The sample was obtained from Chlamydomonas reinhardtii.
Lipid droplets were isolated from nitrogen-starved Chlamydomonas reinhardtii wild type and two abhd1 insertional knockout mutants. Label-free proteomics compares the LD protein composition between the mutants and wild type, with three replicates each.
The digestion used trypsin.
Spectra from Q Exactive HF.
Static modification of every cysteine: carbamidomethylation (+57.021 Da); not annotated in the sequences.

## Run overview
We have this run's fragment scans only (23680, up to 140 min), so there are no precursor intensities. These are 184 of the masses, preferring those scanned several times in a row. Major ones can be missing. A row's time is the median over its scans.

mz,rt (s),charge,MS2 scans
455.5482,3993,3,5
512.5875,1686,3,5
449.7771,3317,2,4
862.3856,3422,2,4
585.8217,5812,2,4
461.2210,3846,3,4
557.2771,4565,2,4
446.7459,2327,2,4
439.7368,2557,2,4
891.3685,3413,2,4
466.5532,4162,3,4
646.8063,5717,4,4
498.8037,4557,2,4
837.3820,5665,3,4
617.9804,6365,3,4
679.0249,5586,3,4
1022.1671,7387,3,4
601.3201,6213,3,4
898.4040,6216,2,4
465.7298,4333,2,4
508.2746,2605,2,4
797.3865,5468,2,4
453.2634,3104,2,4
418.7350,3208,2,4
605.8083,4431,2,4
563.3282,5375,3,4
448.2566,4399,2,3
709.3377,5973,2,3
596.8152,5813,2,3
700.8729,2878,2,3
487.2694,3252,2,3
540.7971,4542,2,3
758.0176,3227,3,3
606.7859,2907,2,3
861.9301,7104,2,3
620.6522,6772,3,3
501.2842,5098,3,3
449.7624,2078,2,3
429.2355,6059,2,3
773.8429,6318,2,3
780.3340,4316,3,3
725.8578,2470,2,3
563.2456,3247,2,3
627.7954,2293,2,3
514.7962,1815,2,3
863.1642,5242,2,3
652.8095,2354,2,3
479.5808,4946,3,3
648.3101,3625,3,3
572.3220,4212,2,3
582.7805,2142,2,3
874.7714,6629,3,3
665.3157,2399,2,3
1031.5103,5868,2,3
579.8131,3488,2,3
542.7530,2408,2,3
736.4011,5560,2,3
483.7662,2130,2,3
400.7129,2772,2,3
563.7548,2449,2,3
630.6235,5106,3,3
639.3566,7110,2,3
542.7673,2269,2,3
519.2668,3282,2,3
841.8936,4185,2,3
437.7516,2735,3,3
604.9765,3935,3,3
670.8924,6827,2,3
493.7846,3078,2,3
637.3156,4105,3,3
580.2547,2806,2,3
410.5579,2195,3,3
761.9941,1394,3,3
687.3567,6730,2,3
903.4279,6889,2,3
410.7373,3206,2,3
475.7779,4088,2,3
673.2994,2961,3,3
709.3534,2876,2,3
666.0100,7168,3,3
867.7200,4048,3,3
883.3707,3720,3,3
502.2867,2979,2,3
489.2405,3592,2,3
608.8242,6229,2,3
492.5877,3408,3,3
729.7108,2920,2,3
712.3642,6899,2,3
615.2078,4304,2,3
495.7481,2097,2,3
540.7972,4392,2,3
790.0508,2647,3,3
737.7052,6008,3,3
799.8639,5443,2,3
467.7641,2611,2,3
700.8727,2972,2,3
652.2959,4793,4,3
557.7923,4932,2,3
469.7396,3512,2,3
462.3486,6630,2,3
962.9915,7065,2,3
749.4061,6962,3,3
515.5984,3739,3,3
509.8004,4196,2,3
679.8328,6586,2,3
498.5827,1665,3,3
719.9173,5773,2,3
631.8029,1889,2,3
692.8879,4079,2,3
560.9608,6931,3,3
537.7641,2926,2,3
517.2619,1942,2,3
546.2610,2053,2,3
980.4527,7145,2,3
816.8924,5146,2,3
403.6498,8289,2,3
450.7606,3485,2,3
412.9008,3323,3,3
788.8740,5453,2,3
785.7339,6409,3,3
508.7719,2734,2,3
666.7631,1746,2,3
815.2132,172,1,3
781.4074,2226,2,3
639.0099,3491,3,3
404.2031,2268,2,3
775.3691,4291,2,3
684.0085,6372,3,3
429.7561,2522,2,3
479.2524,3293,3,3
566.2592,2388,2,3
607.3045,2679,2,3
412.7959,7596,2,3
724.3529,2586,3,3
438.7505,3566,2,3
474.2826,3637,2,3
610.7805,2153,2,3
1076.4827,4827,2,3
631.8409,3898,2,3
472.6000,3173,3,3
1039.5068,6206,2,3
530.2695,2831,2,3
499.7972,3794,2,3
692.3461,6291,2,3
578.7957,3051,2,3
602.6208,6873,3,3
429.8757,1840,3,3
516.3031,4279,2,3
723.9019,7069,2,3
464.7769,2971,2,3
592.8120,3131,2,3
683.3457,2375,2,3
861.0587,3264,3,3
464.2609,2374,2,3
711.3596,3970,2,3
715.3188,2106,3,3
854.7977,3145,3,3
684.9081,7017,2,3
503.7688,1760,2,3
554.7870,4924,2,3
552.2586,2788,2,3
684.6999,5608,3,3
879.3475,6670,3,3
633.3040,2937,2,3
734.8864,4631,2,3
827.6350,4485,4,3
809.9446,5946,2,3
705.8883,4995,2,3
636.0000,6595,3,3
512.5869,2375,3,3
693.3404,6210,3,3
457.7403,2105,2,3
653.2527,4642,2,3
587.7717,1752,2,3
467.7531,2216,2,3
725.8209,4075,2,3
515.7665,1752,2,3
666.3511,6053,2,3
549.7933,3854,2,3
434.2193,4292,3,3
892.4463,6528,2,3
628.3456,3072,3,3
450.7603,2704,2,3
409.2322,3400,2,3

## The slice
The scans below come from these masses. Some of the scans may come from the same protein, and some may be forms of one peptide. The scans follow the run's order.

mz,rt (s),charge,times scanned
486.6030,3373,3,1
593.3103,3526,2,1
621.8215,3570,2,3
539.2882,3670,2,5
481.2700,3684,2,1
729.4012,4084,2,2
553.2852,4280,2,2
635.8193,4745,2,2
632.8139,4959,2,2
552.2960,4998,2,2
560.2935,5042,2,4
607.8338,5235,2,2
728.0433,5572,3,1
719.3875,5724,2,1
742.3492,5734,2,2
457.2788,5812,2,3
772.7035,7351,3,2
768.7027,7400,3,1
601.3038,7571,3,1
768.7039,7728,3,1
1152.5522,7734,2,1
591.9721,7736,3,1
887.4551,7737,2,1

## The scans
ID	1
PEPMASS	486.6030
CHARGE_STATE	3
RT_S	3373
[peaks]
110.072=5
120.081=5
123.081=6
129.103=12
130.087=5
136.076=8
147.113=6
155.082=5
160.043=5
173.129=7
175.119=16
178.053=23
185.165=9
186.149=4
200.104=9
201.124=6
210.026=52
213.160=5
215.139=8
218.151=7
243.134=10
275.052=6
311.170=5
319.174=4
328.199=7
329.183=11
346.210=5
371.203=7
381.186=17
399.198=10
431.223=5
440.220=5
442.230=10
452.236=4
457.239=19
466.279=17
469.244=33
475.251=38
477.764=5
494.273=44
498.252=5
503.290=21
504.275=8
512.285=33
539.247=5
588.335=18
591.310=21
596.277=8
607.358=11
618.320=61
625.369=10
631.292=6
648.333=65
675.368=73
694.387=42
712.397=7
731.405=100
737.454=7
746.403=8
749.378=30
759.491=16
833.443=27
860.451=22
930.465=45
Best hit: (ac)-ARELLSASLEQAK
Match confidence: 85%
Source protein: Uncharacterized protein (CHLRE_09g405500v5, A0A2K3DF70)
Fragment matches:
- y1 +K, 147.11
- y2 +A, 218.15
- y3 +Q, 346.21
- y4 +E, 475.25
- y5 +L, 588.34
- y6 +S, 675.37
- y7 +A, 746.40
- y8 +S, 833.44
- b3 +(ac)-ARE, 399.20
- b3^2, 200.10
- b4 +L, 512.29
- b5 +L, 625.37
- b6 +S, 712.40
- y1-H2O, 129.10
- y1-NH3, 130.09
- y2-NH3, 201.12
- y3-H2O, 328.20
- y3-NH3, 329.18
- y4-H2O, 457.24
- b3-H2O, 381.19
- b4-H2O, 494.27
- b5-H2O, 607.36
- b6-H2O, 694.39
- a3, 371.20
- int LEQA, 442.23

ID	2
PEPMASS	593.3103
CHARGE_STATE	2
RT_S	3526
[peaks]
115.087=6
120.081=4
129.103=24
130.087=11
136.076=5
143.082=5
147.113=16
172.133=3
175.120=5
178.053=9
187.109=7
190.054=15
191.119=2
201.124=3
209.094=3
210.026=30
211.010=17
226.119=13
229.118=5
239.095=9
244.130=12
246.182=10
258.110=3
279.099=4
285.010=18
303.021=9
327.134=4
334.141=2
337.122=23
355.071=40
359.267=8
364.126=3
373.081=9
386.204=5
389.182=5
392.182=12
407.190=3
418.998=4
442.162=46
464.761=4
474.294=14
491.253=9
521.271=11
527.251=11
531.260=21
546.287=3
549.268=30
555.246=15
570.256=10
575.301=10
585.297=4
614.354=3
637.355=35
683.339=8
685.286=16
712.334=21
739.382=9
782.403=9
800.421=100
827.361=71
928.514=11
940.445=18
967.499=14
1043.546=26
Best hit: AADKYYDLVK
Match confidence: 99%
Source protein: Uncharacterized protein (CHLRE_09g405500v5, A0A2K3DF70)
Fragment matches:
- y1 +K, 147.11
- y2 +V, 246.18
- y3 +L, 359.27
- y4 +D, 474.29
- y5 +Y, 637.36
- y6 +Y, 800.42
- y7 +K, 928.51
- y7^2, 464.76
- y8 +D, 1043.55
- b2 +AA, 143.08
- b3 +D, 258.11
- b4 +K, 386.20
- b5 +Y, 549.27
- b6 +Y, 712.33
- b7 +D, 827.36
- b8 +L, 940.45
- y1-H2O, 129.10
- y1-NH3, 130.09
- y6-H2O, 782.40
- b5-H2O, 531.26
- a2, 115.09
- a5, 521.27
- int DL-CO, 201.12
- int DL, 229.12
- int DK, 244.13
- int YD, 279.10
- int YY, 327.13
- int YDL, 392.18
- int DKY, 407.19
- int YYD, 442.16
- int YDLV, 491.25
- int YYDL, 555.25
- int DKYY, 570.26
- Y immonium, 136.08

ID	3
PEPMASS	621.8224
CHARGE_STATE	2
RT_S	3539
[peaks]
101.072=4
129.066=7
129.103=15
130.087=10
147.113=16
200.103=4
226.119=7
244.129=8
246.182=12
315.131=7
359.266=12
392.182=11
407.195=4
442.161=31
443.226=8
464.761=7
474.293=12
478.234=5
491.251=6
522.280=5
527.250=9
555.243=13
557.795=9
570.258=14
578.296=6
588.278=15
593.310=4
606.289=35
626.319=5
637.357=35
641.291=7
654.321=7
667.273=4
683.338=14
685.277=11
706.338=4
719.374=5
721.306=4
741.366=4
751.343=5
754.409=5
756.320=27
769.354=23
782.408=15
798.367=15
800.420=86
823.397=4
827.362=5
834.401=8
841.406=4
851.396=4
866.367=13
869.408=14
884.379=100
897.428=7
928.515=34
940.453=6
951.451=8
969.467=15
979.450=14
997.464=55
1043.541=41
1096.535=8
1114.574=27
Compared with scan 2, this peptide measures about 57.02 Da heavier. The peaks in common include scan 2's y2, y3, y4, y5, y6, y7, y7^2 and y8. Moved by the same mass: that scan's b2 to 200.10 (b3 here), b3 to 315.13 (b4 here), b4 to 443.23 (b5 here), b5 to 606.29 (b6 here), b6 to 769.35 (b7 here).
Best hit: GAADKYYDLVK
Match confidence: 99%
Source protein: Uncharacterized protein (CHLRE_09g405500v5, A0A2K3DF70)
Fragment matches:
- y1 +K, 147.11
- y2 +V, 246.18
- y3 +L, 359.27
- y4 +D, 474.29
- y5 +Y, 637.36
- y6 +Y, 800.42
- y7 +K, 928.52
- y7^2, 464.76
- y8 +D, 1043.54
- y8^2, 522.28
- y9 +A, 1114.57
- y9^2, 557.80
- y10^2 +A, 593.31
- b2 +GA, 129.07
- b3 +A, 200.10
- b4 +D, 315.13
- b5 +K, 443.23
- b6 +Y, 606.29
- b7 +Y, 769.35
- b8 +D, 884.38
- b9 +L, 997.46
- b10 +V, 1096.54
- y1-H2O, 129.10
- y1-NH3, 130.09
- y6-H2O, 782.41
- b6-H2O, 588.28
- b7-H2O, 751.34
- b8-H2O, 866.37
- b9-H2O, 979.45
- a2, 101.07
- a6, 578.30
- a9, 969.47
- int DK, 244.13
- int YDL, 392.18
- int DKY, 407.20
- int YYD, 442.16
- int ADKY, 478.23
- int YDLV, 491.25
- int YYDL, 555.24
- int DKYY, 570.26

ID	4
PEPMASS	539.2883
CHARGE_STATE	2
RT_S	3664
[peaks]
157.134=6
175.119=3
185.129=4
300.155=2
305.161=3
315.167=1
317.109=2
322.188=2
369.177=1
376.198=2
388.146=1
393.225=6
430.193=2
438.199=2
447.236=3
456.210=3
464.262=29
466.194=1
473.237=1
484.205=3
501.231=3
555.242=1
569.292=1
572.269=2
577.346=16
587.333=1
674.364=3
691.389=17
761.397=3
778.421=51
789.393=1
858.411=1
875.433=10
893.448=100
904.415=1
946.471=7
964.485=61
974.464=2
Best hit: LADSNIAAFR
Match confidence: 99%
Source protein: Uncharacterized protein (CHLRE_09g405500v5, A0A2K3DF70)
Fragment matches:
- y1 +R, 175.12
- y2 +F, 322.19
- y3 +A, 393.23
- y4 +A, 464.26
- y5 +I, 577.35
- y6 +N, 691.39
- y7 +S, 778.42
- y8 +D, 893.45
- y9 +A, 964.49
- b2 +LA, 185.13
- b3 +D, 300.16
- b5 +SN, 501.23
- y2-NH3, 305.16
- y3-NH3, 376.20
- y6-NH3, 674.36
- y7-NH3, 761.40
- y8-H2O, 875.43
- y9-H2O, 946.47
- b4-H2O, 369.18
- b5-NH3, 484.21
- a2, 157.13
- a5, 473.24
- int SNI, 315.17
- int DSN, 317.11
- int ADSN, 388.15
- int DSNI, 430.19

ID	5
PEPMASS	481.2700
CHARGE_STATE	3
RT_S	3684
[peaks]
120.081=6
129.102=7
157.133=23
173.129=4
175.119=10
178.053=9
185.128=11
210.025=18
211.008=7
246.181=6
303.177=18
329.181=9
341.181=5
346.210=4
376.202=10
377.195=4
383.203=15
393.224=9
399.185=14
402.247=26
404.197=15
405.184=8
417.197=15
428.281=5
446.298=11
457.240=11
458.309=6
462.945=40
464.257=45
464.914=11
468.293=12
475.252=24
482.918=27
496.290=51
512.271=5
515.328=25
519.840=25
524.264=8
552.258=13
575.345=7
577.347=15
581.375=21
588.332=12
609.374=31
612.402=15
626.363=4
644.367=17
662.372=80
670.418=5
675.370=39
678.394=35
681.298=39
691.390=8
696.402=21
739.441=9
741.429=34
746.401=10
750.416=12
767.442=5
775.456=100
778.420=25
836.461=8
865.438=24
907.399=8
Against scan 1, the neutral mass is about 16.00 Da lighter. Shared peaks include scan 1's y3, y4, y5, y6 and y7. Moved by the same mass: scan 1's b3 to 383.20, b4 to 496.29, b5 to 609.37, b6 to 696.40.
Best hit: (+26)-ARELLSASLEQAK
Match confidence: 60%
Source protein: Uncharacterized protein (CHLRE_09g405500v5, A0A2K3DF70), if the peptide is right
Fragment matches:
- y3 +QAK, 346.21
- y4 +E, 475.25
- y5 +L, 588.33
- y6 +S, 675.37
- y7 +A, 746.40
- b3 +(+26)-ARE, 383.20
- b4 +L, 496.29
- b5 +L, 609.37
- b6 +S, 696.40
- b7 +A, 767.44
- y1-H2O, 129.10
- y3-NH3, 329.18
- y4-H2O, 457.24
- b6-H2O, 678.39
- b7-NH3, 750.42
- b8-H2O, 836.46
- a4, 468.29
- a5, 581.38

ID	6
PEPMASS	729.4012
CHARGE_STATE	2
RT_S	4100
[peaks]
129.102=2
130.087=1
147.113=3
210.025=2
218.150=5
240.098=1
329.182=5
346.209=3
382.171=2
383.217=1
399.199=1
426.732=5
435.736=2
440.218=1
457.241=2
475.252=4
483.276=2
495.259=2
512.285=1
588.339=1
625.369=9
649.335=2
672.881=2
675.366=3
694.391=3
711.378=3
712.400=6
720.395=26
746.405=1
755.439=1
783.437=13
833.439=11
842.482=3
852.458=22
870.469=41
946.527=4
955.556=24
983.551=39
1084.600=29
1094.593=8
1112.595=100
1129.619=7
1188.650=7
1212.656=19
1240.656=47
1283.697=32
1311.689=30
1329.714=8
The same neutral mass as scan 1, at another charge, but 12 min later. Recurring here: that scan's y1, y2, y3, y4, y5, y6, y7 and y8.
Best hit: (ac)-ARELLSASLEQAK
Match confidence: 85%
Source protein: Uncharacterized protein (CHLRE_09g405500v5, A0A2K3DF70)
Fragment matches:
- y1 +K, 147.11
- y2 +A, 218.15
- y3 +Q, 346.21
- y4 +E, 475.25
- y5 +L, 588.34
- y6 +S, 675.37
- y7 +A, 746.41
- y8 +S, 833.44
- y9 +L, 946.53
- y11 +EL, 1188.65
- y12^2 +R, 672.88
- b3 +(ac)-ARE, 399.20
- b4 +L, 512.29
- b5 +L, 625.37
- b6 +S, 712.40
- b7 +A, 783.44
- b8 +S, 870.47
- b8^2, 435.74
- b9 +L, 983.55
- b10 +E, 1112.60
- b11 +Q, 1240.66
- b12 +A, 1311.69
- y1-H2O, 129.10
- y1-NH3, 130.09
- y3-NH3, 329.18
- y4-H2O, 457.24
- b3-NH3, 382.17
- b4-NH3, 495.26
- b6-H2O, 694.39
- b7-H2O^2, 383.22
- b8-H2O, 852.46
- b8-H2O^2, 426.73
- b9-H2O^2, 483.28
- b10-H2O, 1094.59
- a7, 755.44
- a9, 955.56
- a10, 1084.60
- a11, 1212.66
- a12, 1283.70
- p-H2O^2, 720.40

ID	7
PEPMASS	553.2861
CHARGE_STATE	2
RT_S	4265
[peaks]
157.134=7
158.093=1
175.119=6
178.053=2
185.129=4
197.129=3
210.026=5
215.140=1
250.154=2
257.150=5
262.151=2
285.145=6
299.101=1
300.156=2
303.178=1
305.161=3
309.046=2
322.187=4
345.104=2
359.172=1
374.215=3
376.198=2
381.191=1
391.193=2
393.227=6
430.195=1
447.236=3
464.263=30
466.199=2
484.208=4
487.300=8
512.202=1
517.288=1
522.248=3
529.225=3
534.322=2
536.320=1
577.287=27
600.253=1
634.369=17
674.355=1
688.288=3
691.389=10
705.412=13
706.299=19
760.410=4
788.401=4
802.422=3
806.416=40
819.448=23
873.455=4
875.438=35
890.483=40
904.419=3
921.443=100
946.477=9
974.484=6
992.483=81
Against scan 4, the neutral mass is about 28.00 Da heavier. Shared peaks include that scan's b2, b3, y1, y2, y3, y4 and y6. Moved by the same mass: that scan's b5 to 529.23, y7 to 806.42, y8 to 921.44, y9 to 992.48.
Best hit: LADS(fo)NIAAFR
Match confidence: 90%
Source protein: Uncharacterized protein (CHLRE_09g405500v5, A0A2K3DF70)
Fragment matches:
- y1 +R, 175.12
- y2 +F, 322.19
- y3 +A, 393.23
- y4 +A, 464.26
- y6 +NI, 691.39
- y7 +S(fo), 806.42
- y8 +D, 921.44
- y9 +A, 992.48
- b2 +LA, 185.13
- b3 +D, 300.16
- b5 +S(fo)N, 529.23
- y1-NH3, 158.09
- y2-NH3, 305.16
- y3-NH3, 376.20
- y4-NH3, 447.24
- y7-H2O, 788.40
- y8-NH3, 904.42
- b5-NH3, 512.20
- a2, 157.13
- int DS(fo)N, 345.10

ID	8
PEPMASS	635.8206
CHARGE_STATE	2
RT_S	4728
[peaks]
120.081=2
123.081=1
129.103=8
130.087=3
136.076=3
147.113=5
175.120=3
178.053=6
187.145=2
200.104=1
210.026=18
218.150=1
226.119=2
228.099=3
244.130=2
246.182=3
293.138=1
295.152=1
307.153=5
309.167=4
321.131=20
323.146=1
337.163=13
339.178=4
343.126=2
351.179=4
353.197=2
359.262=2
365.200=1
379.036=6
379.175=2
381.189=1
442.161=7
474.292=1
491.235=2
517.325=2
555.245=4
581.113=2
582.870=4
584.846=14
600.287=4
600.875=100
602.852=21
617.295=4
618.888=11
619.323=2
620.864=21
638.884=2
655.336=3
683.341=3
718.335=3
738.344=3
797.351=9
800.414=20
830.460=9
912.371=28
Relative to scan 3, this peptide measures about 28.00 Da heavier. Shared peaks include that scan's y1, y2, y3, y4 and y6. Shifted by that mass: that scan's b3 to 228.10, b4 to 343.13, b7 to 797.35, b8 to 912.37.
Best hit: (fo)-GAADKYYDLVK
Match confidence: 80%
Source protein: Uncharacterized protein (CHLRE_09g405500v5, A0A2K3DF70), if the peptide is right
Fragment matches:
- y1 +K, 147.11
- y2 +V, 246.18
- y3 +L, 359.26
- y4 +D, 474.29
- y6 +YY, 800.41
- b3 +(fo)-GAA, 228.10
- b4 +D, 343.13
- b7 +KYY, 797.35
- b8 +D, 912.37
- y1-H2O, 129.10
- y1-NH3, 130.09
- a3, 200.10
- Y immonium, 136.08

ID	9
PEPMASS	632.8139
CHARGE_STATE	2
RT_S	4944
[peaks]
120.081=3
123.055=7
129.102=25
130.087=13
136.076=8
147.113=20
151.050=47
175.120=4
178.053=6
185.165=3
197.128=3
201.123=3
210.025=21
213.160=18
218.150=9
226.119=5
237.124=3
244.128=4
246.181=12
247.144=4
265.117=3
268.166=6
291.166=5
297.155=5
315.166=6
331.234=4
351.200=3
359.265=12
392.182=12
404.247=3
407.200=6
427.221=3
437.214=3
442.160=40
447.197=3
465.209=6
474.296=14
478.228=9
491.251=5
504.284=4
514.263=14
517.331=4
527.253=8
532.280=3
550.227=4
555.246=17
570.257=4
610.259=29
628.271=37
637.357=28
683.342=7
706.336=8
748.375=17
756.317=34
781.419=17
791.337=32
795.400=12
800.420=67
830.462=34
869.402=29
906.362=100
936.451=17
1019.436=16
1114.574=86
Best hit: unidentified

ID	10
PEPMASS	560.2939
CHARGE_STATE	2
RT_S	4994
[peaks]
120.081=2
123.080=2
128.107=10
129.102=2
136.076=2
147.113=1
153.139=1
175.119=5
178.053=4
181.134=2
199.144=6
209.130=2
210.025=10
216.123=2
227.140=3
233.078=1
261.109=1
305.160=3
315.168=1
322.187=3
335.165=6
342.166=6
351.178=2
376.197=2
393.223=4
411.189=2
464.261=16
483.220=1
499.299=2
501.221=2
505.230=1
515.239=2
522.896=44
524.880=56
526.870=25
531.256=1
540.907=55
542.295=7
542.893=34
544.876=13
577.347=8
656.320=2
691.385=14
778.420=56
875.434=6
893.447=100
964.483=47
Relative to scan 4, this peptide measures about 42.01 Da heavier. Shared peaks include scan 4's y2, y3, y4, y5, y6, y7, y8 and y9. Shifted by that mass: scan 4's b2 to 227.14, b3 to 342.17.
Best hit: (ac)-LADSNIAAFR
Match confidence: 85%
Source protein: Uncharacterized protein (CHLRE_09g405500v5, A0A2K3DF70)
Fragment matches:
- y1 +R, 175.12
- y2 +F, 322.19
- y3 +A, 393.22
- y4 +A, 464.26
- y5 +I, 577.35
- y6 +N, 691.39
- y7 +S, 778.42
- y8 +D, 893.45
- y9 +A, 964.48
- b2 +(ac)-LA, 227.14
- b3 +D, 342.17
- b6 +SNI, 656.32
- y2-NH3, 305.16
- y3-NH3, 376.20
- y8-H2O, 875.43
- b2-H2O, 209.13
- b4-H2O, 411.19
- a1, 128.11
- a2, 199.14
- int SNI, 315.17
- F immonium, 120.08

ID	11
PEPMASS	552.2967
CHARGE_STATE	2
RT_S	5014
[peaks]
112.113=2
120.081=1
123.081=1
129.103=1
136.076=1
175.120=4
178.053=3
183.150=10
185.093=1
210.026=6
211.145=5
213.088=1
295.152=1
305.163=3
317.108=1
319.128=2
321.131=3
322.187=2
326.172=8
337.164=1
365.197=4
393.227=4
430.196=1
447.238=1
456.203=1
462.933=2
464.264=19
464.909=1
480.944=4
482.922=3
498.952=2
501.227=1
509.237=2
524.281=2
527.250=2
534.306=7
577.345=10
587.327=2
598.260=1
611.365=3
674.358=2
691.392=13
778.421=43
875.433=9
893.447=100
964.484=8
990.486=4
Compared with scan 4, the neutral mass is about 26.02 Da heavier. Recurring here: scan 4's y2, y3, y4, y5, y6, y7, y8 and y9. Shifted by that mass: scan 4's b2 to 211.15, b3 to 326.17, b5 to 527.25.
Best hit: (+26)-LADSNIAAFR
Match confidence: 85%
Source protein: Uncharacterized protein (CHLRE_09g405500v5, A0A2K3DF70)
Fragment matches:
- y1 +R, 175.12
- y2 +F, 322.19
- y3 +A, 393.23
- y4 +A, 464.26
- y5 +I, 577.35
- y6 +N, 691.39
- y7 +S, 778.42
- y8 +D, 893.45
- y9 +A, 964.48
- b2 +(+26)-LA, 211.15
- b3 +D, 326.17
- b5 +SN, 527.25
- y2-NH3, 305.16
- y4-NH3, 447.24
- y6-NH3, 674.36
- y8-H2O, 875.43
- b5-H2O, 509.24
- a1, 112.11
- a2, 183.15
- int DSN, 317.11
- int DSNI, 430.20
- F immonium, 120.08

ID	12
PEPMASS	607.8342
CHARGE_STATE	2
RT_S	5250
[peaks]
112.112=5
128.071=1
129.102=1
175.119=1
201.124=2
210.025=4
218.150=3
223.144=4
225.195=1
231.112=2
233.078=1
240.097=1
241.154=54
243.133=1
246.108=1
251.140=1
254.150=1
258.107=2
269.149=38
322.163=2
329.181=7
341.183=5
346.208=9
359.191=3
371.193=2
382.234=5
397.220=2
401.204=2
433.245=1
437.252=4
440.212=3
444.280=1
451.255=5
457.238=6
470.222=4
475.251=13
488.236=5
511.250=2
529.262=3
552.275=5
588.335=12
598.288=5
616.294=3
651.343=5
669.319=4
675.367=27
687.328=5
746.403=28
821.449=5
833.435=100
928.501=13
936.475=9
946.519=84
Relative to scan 1, the neutral mass is about 243.13 Da lighter. Shared peaks include that scan's y2, y3, y4, y5, y6, y7 and y8. Shifted by that mass: that scan's b4 to 269.15 (b2 here), b5 to 382.23 (b3 here).
Best hit: (+26)-ELLSASLEQAK
Match confidence: 85%
Source protein: Uncharacterized protein (CHLRE_09g405500v5, A0A2K3DF70)
Fragment matches:
- y2 +AK, 218.15
- y3 +Q, 346.21
- y4 +E, 475.25
- y5 +L, 588.34
- y6 +S, 675.37
- y7 +A, 746.40
- y8 +S, 833.44
- y9 +L, 946.52
- b2 +(+26)-EL, 269.15
- b3 +L, 382.23
- y1-H2O, 129.10
- y2-NH3, 201.12
- y3-NH3, 329.18
- y4-H2O, 457.24
- y9-H2O, 928.50
- b2-H2O, 251.14
- b4-H2O, 451.26
- a1, 128.07
- a2, 241.15
- int EQ-H2O, 240.10
- int LE, 243.13
- int SAS, 246.11
- int EQ, 258.11
- int LSAS, 359.19
- int LEQ, 371.19
- int ASLE, 401.20

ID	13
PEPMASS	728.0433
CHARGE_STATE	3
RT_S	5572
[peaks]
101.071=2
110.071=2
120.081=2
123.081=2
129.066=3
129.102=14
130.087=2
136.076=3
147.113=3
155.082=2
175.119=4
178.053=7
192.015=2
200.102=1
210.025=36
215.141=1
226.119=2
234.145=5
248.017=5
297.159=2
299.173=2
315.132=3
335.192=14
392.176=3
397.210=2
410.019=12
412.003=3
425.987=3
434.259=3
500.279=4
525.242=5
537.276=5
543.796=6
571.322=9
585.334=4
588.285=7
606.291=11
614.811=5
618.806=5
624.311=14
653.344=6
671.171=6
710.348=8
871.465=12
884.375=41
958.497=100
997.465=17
Compared with scan 3, the neutral mass is about 939.48 Da heavier. Shared peaks include scan 3's b2, b3, b4, b6, b8, b9 and y1.
Best hit: GAADKYYDLVKSTAQHVTSK
Match confidence: 99%
Source protein: Uncharacterized protein (CHLRE_09g405500v5, A0A2K3DF70)
Fragment matches:
- y1 +K, 147.11
- y2 +S, 234.15
- y3 +T, 335.19
- y4 +V, 434.26
- y5 +H, 571.32
- y8 +TAQ, 871.47
- y9 +S, 958.50
- y10^2 +K, 543.80
- b2 +GA, 129.07
- b3 +A, 200.10
- b4 +D, 315.13
- b6 +KY, 606.29
- b8 +YD, 884.38
- b9 +L, 997.47
- y1-H2O, 129.10
- y1-NH3, 130.09
- b6-H2O, 588.29
- a2, 101.07
- H immonium, 110.07
- Y immonium, 136.08

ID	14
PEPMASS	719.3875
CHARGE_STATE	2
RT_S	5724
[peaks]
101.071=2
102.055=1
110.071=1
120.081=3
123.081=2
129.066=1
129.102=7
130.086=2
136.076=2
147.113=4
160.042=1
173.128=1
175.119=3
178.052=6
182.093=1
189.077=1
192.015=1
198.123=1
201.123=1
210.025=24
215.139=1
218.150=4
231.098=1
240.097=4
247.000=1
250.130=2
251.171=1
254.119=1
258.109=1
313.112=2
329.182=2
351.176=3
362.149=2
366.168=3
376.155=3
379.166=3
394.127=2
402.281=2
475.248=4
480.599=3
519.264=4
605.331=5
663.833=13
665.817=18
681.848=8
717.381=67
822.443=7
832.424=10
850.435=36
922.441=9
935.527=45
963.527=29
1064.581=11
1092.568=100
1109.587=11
Relative to scan 1, this peptide measures about 20.03 Da lighter. Recurring here: scan 1's y1, y2 and y4. Shifted by that mass: that scan's b3 to 379.17, b5 to 605.33.
Best hit: ARELLSASLEQAK and a sodium ion in place of a proton (+21.982 Da), position not fixed by the fragments
Match confidence: 90%
Source protein: Uncharacterized protein (CHLRE_09g405500v5, A0A2K3DF70)
Fragment matches:
- y1 +K, 147.11
- y2 +A, 218.15
- y4 +EQ, 475.25
- b3 +ARE(na), 379.17
- b5 +LL, 605.33
- b8 +SAS, 850.44
- b9 +L, 963.53
- b10 +E, 1092.57
- y1-H2O, 129.10
- y1-NH3, 130.09
- y2-NH3, 201.12
- y3-NH3, 329.18
- b3-NH3, 362.15
- b8-H2O, 832.42
- a3, 351.18
- a8, 822.44
- a9, 935.53
- int EQ-H2O, 240.10
- int EQ, 258.11
- Q immonium, 101.07
- E immonium, 102.06

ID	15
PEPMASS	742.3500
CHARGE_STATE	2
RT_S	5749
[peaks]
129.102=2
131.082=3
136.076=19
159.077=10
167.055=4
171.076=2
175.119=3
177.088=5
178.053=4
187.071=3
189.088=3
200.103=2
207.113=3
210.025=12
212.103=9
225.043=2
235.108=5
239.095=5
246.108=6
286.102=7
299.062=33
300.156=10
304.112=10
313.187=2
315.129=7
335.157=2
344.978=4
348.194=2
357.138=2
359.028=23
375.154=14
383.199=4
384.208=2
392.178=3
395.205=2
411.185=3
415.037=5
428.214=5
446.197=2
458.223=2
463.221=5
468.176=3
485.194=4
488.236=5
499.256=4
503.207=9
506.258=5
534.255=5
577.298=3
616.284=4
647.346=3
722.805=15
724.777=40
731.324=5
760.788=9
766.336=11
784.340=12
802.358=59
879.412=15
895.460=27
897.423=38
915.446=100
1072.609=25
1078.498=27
Best hit: STDAQLDALYAASAS
Match confidence: 99%
Source protein: Uncharacterized protein (CHLRE_09g405500v5, A0A2K3DF70)
Fragment matches:
- y2 +AS, 177.09
- y4 +AS, 335.16
- b2 +ST, 189.09
- b3 +D, 304.11
- b4 +A, 375.15
- b5 +Q, 503.21
- b7 +LD, 731.32
- b8 +A, 802.36
- b9 +L, 915.45
- b10 +Y, 1078.50
- y2-H2O, 159.08
- y3-H2O, 246.11
- b2-H2O, 171.08
- b3-H2O, 286.10
- b4-H2O, 357.14
- b5-H2O, 485.19
- b8-H2O, 784.34
- b9-H2O, 897.42
- int DA, 187.07
- int AQ, 200.10
- int YA-CO, 207.11
- int YA, 235.11
- int LDA, 300.16
- int AQL, 313.19
- int DAQ, 315.13
- int ALY, 348.19
- int DAQL, 428.21
- int DALY, 463.22
- Y immonium, 136.08

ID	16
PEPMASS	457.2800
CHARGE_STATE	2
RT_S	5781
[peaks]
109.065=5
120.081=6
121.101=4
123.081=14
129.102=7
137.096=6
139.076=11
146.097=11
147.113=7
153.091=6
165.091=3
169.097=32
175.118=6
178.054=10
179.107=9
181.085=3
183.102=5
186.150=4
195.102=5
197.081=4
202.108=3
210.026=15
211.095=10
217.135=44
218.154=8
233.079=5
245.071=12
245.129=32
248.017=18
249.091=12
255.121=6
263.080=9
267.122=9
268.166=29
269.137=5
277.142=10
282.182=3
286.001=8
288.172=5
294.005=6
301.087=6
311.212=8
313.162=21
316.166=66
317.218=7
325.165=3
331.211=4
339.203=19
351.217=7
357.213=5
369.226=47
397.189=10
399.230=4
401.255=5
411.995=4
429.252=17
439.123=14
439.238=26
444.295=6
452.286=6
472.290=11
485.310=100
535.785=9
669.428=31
Best hit: (+26)-FAAIPAVAK
Match confidence: 85%
Source protein: Uncharacterized protein (CHLRE_09g405500v5, A0A2K3DF70)
Fragment matches:
- y1 +K, 147.11
- y2 +A, 218.15
- y3 +V, 317.22
- y5 +PA, 485.31
- y7 +AI, 669.43
- b2 +(+26)-FA, 245.13
- b3 +A, 316.17
- b4 +I, 429.25
- y1-H2O, 129.10
- a1, 146.10
- a2, 217.14
- a3, 288.17
- a4, 401.26
- int PAV, 268.17
- int AIP, 282.18
- int PAVA, 339.20
- F immonium, 120.08

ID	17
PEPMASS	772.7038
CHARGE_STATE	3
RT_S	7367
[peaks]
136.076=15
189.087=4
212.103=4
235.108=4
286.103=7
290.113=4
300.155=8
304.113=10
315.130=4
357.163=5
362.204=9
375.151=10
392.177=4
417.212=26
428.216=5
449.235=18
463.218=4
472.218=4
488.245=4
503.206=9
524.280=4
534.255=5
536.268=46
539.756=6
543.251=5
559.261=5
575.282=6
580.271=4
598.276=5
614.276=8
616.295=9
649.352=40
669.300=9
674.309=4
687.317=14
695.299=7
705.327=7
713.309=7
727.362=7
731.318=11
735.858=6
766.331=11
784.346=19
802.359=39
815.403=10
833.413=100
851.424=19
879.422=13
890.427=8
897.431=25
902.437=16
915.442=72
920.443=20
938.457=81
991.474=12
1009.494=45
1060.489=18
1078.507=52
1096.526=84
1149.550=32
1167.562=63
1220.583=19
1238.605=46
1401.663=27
Compared with scan 15, this peptide measures about 832.40 Da heavier. The peaks in common include scan 15's b2, b3, b4, b5, b7, b8, b9 and b10. Shifted by that mass: that scan's y2 to 1009.49 (y9 here), y4 to 1167.56 (y11 here).
Best hit: STDAQLDALYAASASW(ox)LSSSQK
Match confidence: 90%
Source protein: Uncharacterized protein (CHLRE_09g405500v5, A0A2K3DF70)
Fragment matches:
- y3 +SQK, 362.20
- y4 +S, 449.24
- y5 +S, 536.27
- y6 +L, 649.35
- y7 +W(ox), 851.42
- y8 +S, 938.46
- y9 +A, 1009.49
- y10 +S, 1096.53
- y11 +A, 1167.56
- y12 +A, 1238.61
- y13 +Y, 1401.66
- b2 +ST, 189.09
- b3 +D, 304.11
- b4 +A, 375.15
- b5 +Q, 503.21
- b6 +L, 616.30
- b7 +D, 731.32
- b8 +A, 802.36
- b9 +L, 915.44
- b10 +Y, 1078.51
- b11 +A, 1149.55
- b12 +A, 1220.58
- y7-H2O, 833.41
- y7-H2O^2, 417.21
- y8-H2O, 920.44
- y10-H2O^2, 539.76
- y11-H2O^2, 575.28
- b3-H2O, 286.10
- b7-H2O, 713.31
- b8-H2O, 784.35
- b9-H2O, 897.43
- b10-H2O, 1060.49
- int YA, 235.11
- int SW(ox), 290.11
- int LDA, 300.16
- int DAQ, 315.13
- int DAQL, 428.22
- int DALY, 463.22
- Y immonium, 136.08

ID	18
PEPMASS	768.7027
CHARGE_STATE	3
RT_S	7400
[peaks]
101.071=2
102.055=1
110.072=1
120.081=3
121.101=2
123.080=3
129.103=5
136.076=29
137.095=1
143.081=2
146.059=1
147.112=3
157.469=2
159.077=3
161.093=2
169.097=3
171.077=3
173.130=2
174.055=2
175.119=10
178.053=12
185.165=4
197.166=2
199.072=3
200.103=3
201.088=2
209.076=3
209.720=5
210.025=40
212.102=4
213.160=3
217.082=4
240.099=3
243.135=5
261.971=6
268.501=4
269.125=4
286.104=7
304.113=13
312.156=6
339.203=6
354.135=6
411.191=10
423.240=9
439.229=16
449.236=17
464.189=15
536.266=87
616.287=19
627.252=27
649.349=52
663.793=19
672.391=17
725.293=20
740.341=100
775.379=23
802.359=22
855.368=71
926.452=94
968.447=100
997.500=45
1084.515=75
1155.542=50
Relative to scan 17, this peptide measures about 12.00 Da lighter. The peaks in common include that scan's b3, b6, b8, y4, y5 and y6. Shifted by that mass: that scan's y8 to 926.45, y9 to 997.50, y10 to 1084.52, y11 to 1155.54.
Best hit: STDAQLDALYAASASW(kyn)LSSSQK
Match confidence: 90%
Source protein: Uncharacterized protein (CHLRE_09g405500v5, A0A2K3DF70)
Fragment matches:
- y1 +K, 147.11
- y4 +SSQ, 449.24
- y5 +S, 536.27
- y6 +L, 649.35
- y8 +SW(kyn), 926.45
- y9 +A, 997.50
- y10 +S, 1084.52
- y11 +A, 1155.54
- b3 +STD, 304.11
- b6 +AQL, 616.29
- b8 +DA, 802.36
- y1-H2O, 129.10
- b2-H2O, 171.08
- b3-H2O, 286.10
- a2, 161.09
- int AA, 143.08
- int AS, 159.08
- int TD-H2O, 199.07
- int AQ, 200.10
- int TD, 217.08
- Q immonium, 101.07
- Y immonium, 136.08

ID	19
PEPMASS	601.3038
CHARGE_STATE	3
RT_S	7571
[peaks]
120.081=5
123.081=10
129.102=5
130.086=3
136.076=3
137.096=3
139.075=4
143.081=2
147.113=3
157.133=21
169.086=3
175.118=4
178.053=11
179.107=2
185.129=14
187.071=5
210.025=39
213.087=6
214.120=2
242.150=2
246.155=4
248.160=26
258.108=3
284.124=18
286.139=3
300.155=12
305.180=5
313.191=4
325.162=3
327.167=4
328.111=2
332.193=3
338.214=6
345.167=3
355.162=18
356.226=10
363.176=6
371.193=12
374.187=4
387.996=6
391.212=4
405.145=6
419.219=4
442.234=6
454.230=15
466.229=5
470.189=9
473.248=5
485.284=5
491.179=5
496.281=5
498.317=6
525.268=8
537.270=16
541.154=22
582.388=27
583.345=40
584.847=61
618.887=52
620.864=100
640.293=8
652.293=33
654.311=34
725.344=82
Best hit: ALADPDAAVAAALDAW(diox)TK
Match confidence: 85%
Source protein: Uncharacterized protein (CHLRE_09g405500v5, A0A2K3DF70)
Fragment matches:
- y1 +K, 147.11
- y2 +T, 248.16
- y3 +W(diox), 466.23
- y4 +A, 537.27
- y5 +D, 652.29
- y8^2 +AAL, 454.23
- b2 +AL, 185.13
- b4 +AD, 371.19
- b7 +PDA, 654.31
- b8 +A, 725.34
- y1-H2O, 129.10
- y1-NH3, 130.09
- y6-H2O^2, 374.19
- a2, 157.13
- int AAA, 214.12
- int AAV, 242.15
- int DAA, 258.11
- int ADP, 284.12
- int LAD, 300.16
- int PDAA, 355.16
- int PDAAVA, 525.27

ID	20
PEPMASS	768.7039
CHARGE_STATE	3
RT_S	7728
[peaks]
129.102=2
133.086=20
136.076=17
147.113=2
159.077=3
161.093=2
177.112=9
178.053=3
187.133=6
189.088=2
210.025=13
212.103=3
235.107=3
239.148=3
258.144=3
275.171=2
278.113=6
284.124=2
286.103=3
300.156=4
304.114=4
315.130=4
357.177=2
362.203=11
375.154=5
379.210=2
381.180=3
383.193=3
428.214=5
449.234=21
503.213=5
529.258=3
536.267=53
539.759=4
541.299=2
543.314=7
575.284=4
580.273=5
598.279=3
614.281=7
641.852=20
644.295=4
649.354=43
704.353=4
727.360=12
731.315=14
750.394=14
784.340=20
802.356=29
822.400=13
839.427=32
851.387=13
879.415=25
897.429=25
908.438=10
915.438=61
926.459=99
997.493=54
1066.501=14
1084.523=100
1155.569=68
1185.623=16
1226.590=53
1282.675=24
The same precursor as scan 18, but 5 min later. Shared peaks include scan 18's b8, y1, y4, y5, y6, y8, y9 and y10.
Best hit: STDAQLDALYAASASW(kyn)LSSSQK
Match confidence: 90%
Source protein: Uncharacterized protein (CHLRE_09g405500v5, A0A2K3DF70)
Fragment matches:
- y1 +K, 147.11
- y2 +Q, 275.17
- y3 +S, 362.20
- y4 +S, 449.23
- y5 +S, 536.27
- y6 +L, 649.35
- y7 +W(kyn), 839.43
- y8 +S, 926.46
- y9 +A, 997.49
- y10 +S, 1084.52
- y11 +A, 1155.57
- y12 +A, 1226.59
- b2 +ST, 189.09
- b3 +D, 304.11
- b4 +A, 375.15
- b5 +Q, 503.21
- b7 +LD, 731.32
- b8 +A, 802.36
- b9 +L, 915.44
- y1-H2O, 129.10
- y2-NH3, 258.14
- y7-NH3, 822.40
- y8-H2O, 908.44
- y10-H2O, 1066.50
- b3-H2O, 286.10
- b6-H2O, 598.28
- b8-H2O, 784.34
- b9-H2O, 897.43
- a2, 161.09
- int AS, 159.08
- int YA, 235.11
- int SW(kyn), 278.11
- int LDA, 300.16
- int DAQ, 315.13
- int QLD, 357.18
- int DAQL, 428.21
- Y immonium, 136.08

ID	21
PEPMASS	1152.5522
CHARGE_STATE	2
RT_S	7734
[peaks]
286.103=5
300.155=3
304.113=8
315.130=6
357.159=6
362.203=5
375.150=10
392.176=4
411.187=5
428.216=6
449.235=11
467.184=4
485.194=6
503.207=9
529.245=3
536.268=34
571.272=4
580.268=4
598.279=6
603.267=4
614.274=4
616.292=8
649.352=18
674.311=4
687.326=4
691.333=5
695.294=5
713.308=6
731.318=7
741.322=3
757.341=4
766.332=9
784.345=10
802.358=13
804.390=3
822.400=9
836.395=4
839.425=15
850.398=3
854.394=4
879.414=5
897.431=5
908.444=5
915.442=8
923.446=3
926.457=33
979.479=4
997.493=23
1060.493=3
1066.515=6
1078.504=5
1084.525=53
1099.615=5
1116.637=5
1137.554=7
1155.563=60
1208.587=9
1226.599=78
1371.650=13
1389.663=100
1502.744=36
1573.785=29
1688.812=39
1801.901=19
Same neutral mass as scan 20, in a different charge state and at about the same time. The peaks in common include scan 20's y5, y6, y7, y8, y9, y10, y11 and y12.
Best hit: STDAQLDALYAASASW(kyn)LSSSQK
Match confidence: 90%
Source protein: Uncharacterized protein (CHLRE_09g405500v5, A0A2K3DF70)
Fragment matches:
- y3 +SQK, 362.20
- y4 +S, 449.24
- y5 +S, 536.27
- y6 +L, 649.35
- y7 +W(kyn), 839.43
- y8 +S, 926.46
- y9 +A, 997.49
- y10 +S, 1084.53
- y11 +A, 1155.56
- y12 +A, 1226.60
- y13 +Y, 1389.66
- y14 +L, 1502.74
- y15 +A, 1573.79
- y16 +D, 1688.81
- y17 +L, 1801.90
- b3 +STD, 304.11
- b4 +A, 375.15
- b5 +Q, 503.21
- b6 +L, 616.29
- b7 +D, 731.32
- b8 +A, 802.36
- b9 +L, 915.44
- b10 +Y, 1078.50
- y7-NH3, 822.40
- y8-H2O, 908.44
- y9-H2O, 979.48
- y10-H2O, 1066.52
- y11-H2O, 1137.55
- y12-H2O, 1208.59
- y13-H2O, 1371.65
- y16-NH3^2, 836.40
- b3-H2O, 286.10
- b5-H2O, 485.19
- b6-H2O, 598.28
- b7-H2O, 713.31
- b8-H2O, 784.35
- b9-H2O, 897.43
- b10-H2O, 1060.49
- int LDA, 300.16
- int DAQ, 315.13
- int DAQL, 428.22

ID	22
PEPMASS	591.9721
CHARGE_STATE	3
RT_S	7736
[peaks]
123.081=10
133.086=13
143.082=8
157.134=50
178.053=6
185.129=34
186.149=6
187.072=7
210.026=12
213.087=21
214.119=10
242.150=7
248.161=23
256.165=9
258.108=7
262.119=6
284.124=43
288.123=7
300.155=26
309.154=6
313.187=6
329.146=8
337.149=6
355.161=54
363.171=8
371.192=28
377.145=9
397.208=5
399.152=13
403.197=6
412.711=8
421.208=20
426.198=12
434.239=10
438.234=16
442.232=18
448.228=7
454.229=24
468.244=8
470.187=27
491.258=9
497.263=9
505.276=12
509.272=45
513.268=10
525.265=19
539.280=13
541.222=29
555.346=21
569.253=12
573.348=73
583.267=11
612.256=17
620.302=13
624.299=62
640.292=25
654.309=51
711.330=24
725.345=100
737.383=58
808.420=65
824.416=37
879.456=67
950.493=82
Relative to scan 19, the neutral mass is about 28.00 Da lighter. Shared peaks include scan 19's b2, b4, b7, b8 and y2. Shifted by that mass: scan 19's y3 to 438.23, y4 to 509.27, y5 to 624.30.
Best hit: ALADPDAAVAAALDAW(kyn)TK
Match confidence: 90%
Source protein: Uncharacterized protein (CHLRE_09g405500v5, A0A2K3DF70)
Fragment matches:
- y2 +TK, 248.16
- y3 +W(kyn), 438.23
- y4 +A, 509.27
- y5 +D, 624.30
- y6 +L, 737.38
- y7 +A, 808.42
- y8 +A, 879.46
- y9 +A, 950.49
- b2 +AL, 185.13
- b3 +A, 256.17
- b4 +D, 371.19
- b5 +P, 468.24
- b6 +D, 583.27
- b7 +A, 654.31
- b8 +A, 725.35
- b9 +V, 824.42
- y3-NH3, 421.21
- y4-H2O, 491.26
- a2, 157.13
- int AA, 143.08
- int AD, 187.07
- int DP, 213.09
- int AAA, 214.12
- int AAV, 242.15
- int DAA, 258.11
- int AW(kyn), 262.12
- int ADP, 284.12
- int LAD, 300.16
- int AAVA, 313.19
- int PDAA, 355.16
- int DAW(kyn), 377.15
- int LADP, 397.21
- int ADPD, 399.15
- int PDAAV, 454.23
- int PDAAVA, 525.27

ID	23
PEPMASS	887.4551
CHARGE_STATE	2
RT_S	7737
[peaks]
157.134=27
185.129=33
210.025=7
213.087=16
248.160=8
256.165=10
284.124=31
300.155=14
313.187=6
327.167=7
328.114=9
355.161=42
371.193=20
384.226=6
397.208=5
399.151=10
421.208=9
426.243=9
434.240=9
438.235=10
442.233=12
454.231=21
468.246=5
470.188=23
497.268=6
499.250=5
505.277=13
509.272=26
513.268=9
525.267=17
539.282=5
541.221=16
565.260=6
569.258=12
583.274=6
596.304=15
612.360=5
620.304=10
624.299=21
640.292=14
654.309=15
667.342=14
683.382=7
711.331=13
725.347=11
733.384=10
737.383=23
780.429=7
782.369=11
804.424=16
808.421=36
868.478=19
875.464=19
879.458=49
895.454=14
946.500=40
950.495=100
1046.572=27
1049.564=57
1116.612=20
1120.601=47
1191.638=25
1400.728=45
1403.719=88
The same neutral mass as scan 22, at another charge and at about the same time. Recurring here: that scan's y2, y3, y4, y5, y6, y7, y8 and y9.
Best hit: ALADPDAAVAAALDAW(kyn)TK
Match confidence: 90%
Source protein: Uncharacterized protein (CHLRE_09g405500v5, A0A2K3DF70)
Fragment matches:
- y2 +TK, 248.16
- y3 +W(kyn), 438.24
- y4 +A, 509.27
- y5 +D, 624.30
- y6 +L, 737.38
- y7 +A, 808.42
- y8 +A, 879.46
- y9 +A, 950.50
- y10 +V, 1049.56
- y11 +A, 1120.60
- y12 +A, 1191.64
- y14 +PD, 1403.72
- b2 +AL, 185.13
- b3 +A, 256.17
- b4 +D, 371.19
- b5 +P, 468.25
- b6 +D, 583.27
- b7 +A, 654.31
- b8 +A, 725.35
- b10 +VA, 895.45
- y3-NH3, 421.21
- b6-H2O, 565.26
- a2, 157.13
- int DP, 213.09
- int ADP, 284.12
- int LAD, 300.16
- int AAVA, 313.19
- int DPD, 328.11
- int PDAA, 355.16
- int LADP, 397.21
- int ADPD, 399.15
- int PDAAV, 454.23
- int PDAAVA, 525.27

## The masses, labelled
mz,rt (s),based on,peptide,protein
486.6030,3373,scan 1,(ac)-ARELLSASLEQAK,Uncharacterized protein (A0A2K3DF70)
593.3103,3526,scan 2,AADKYYDLVK,Uncharacterized protein (A0A2K3DF70)
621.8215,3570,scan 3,GAADKYYDLVK,Uncharacterized protein (A0A2K3DF70)
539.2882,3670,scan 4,LADSNIAAFR,Uncharacterized protein (A0A2K3DF70)
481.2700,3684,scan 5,(+26)-ARELLSASLEQAK (uncertain),"Uncharacterized protein (A0A2K3DF70), if the peptide is right"
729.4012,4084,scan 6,(ac)-ARELLSASLEQAK,Uncharacterized protein (A0A2K3DF70)
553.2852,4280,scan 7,LADS(fo)NIAAFR,Uncharacterized protein (A0A2K3DF70)
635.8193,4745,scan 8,(fo)-GAADKYYDLVK (uncertain),"Uncharacterized protein (A0A2K3DF70), if the peptide is right"
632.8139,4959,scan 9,unknown,-
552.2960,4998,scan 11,(+26)-LADSNIAAFR,Uncharacterized protein (A0A2K3DF70)
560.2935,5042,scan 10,(ac)-LADSNIAAFR,Uncharacterized protein (A0A2K3DF70)
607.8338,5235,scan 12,(+26)-ELLSASLEQAK,Uncharacterized protein (A0A2K3DF70)
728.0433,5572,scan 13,GAADKYYDLVKSTAQHVTSK,Uncharacterized protein (A0A2K3DF70)
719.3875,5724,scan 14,"ARELLSASLEQAK and a sodium ion in place of a proton (+21.982 Da), position not fixed by the fragments",Uncharacterized protein (A0A2K3DF70)
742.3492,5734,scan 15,STDAQLDALYAASAS,Uncharacterized protein (A0A2K3DF70)
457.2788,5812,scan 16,(+26)-FAAIPAVAK,Uncharacterized protein (A0A2K3DF70)
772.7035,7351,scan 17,STDAQLDALYAASASW(ox)LSSSQK,Uncharacterized protein (A0A2K3DF70)
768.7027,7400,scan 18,STDAQLDALYAASASW(kyn)LSSSQK,Uncharacterized protein (A0A2K3DF70)
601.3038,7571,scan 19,ALADPDAAVAAALDAW(diox)TK,Uncharacterized protein (A0A2K3DF70)
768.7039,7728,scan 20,STDAQLDALYAASASW(kyn)LSSSQK,Uncharacterized protein (A0A2K3DF70)
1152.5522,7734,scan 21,STDAQLDALYAASASW(kyn)LSSSQK,Uncharacterized protein (A0A2K3DF70)
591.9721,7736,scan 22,ALADPDAAVAAALDAW(kyn)TK,Uncharacterized protein (A0A2K3DF70)
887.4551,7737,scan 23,ALADPDAAVAAALDAW(kyn)TK,Uncharacterized protein (A0A2K3DF70)

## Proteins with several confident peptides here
- Scans 1, 2, 3, 4, 6, 7, 10, 11, 12, 13, 14, 15, 16, 17, 18, 19, 20, 21, 22 and 23: 10 peptides of Uncharacterized protein (CHLRE_09g405500v5, A0A2K3DF70). These scans cover residues 76-127 and 137-176 of its 255 residues. Scans 5 and 8 may belong here too.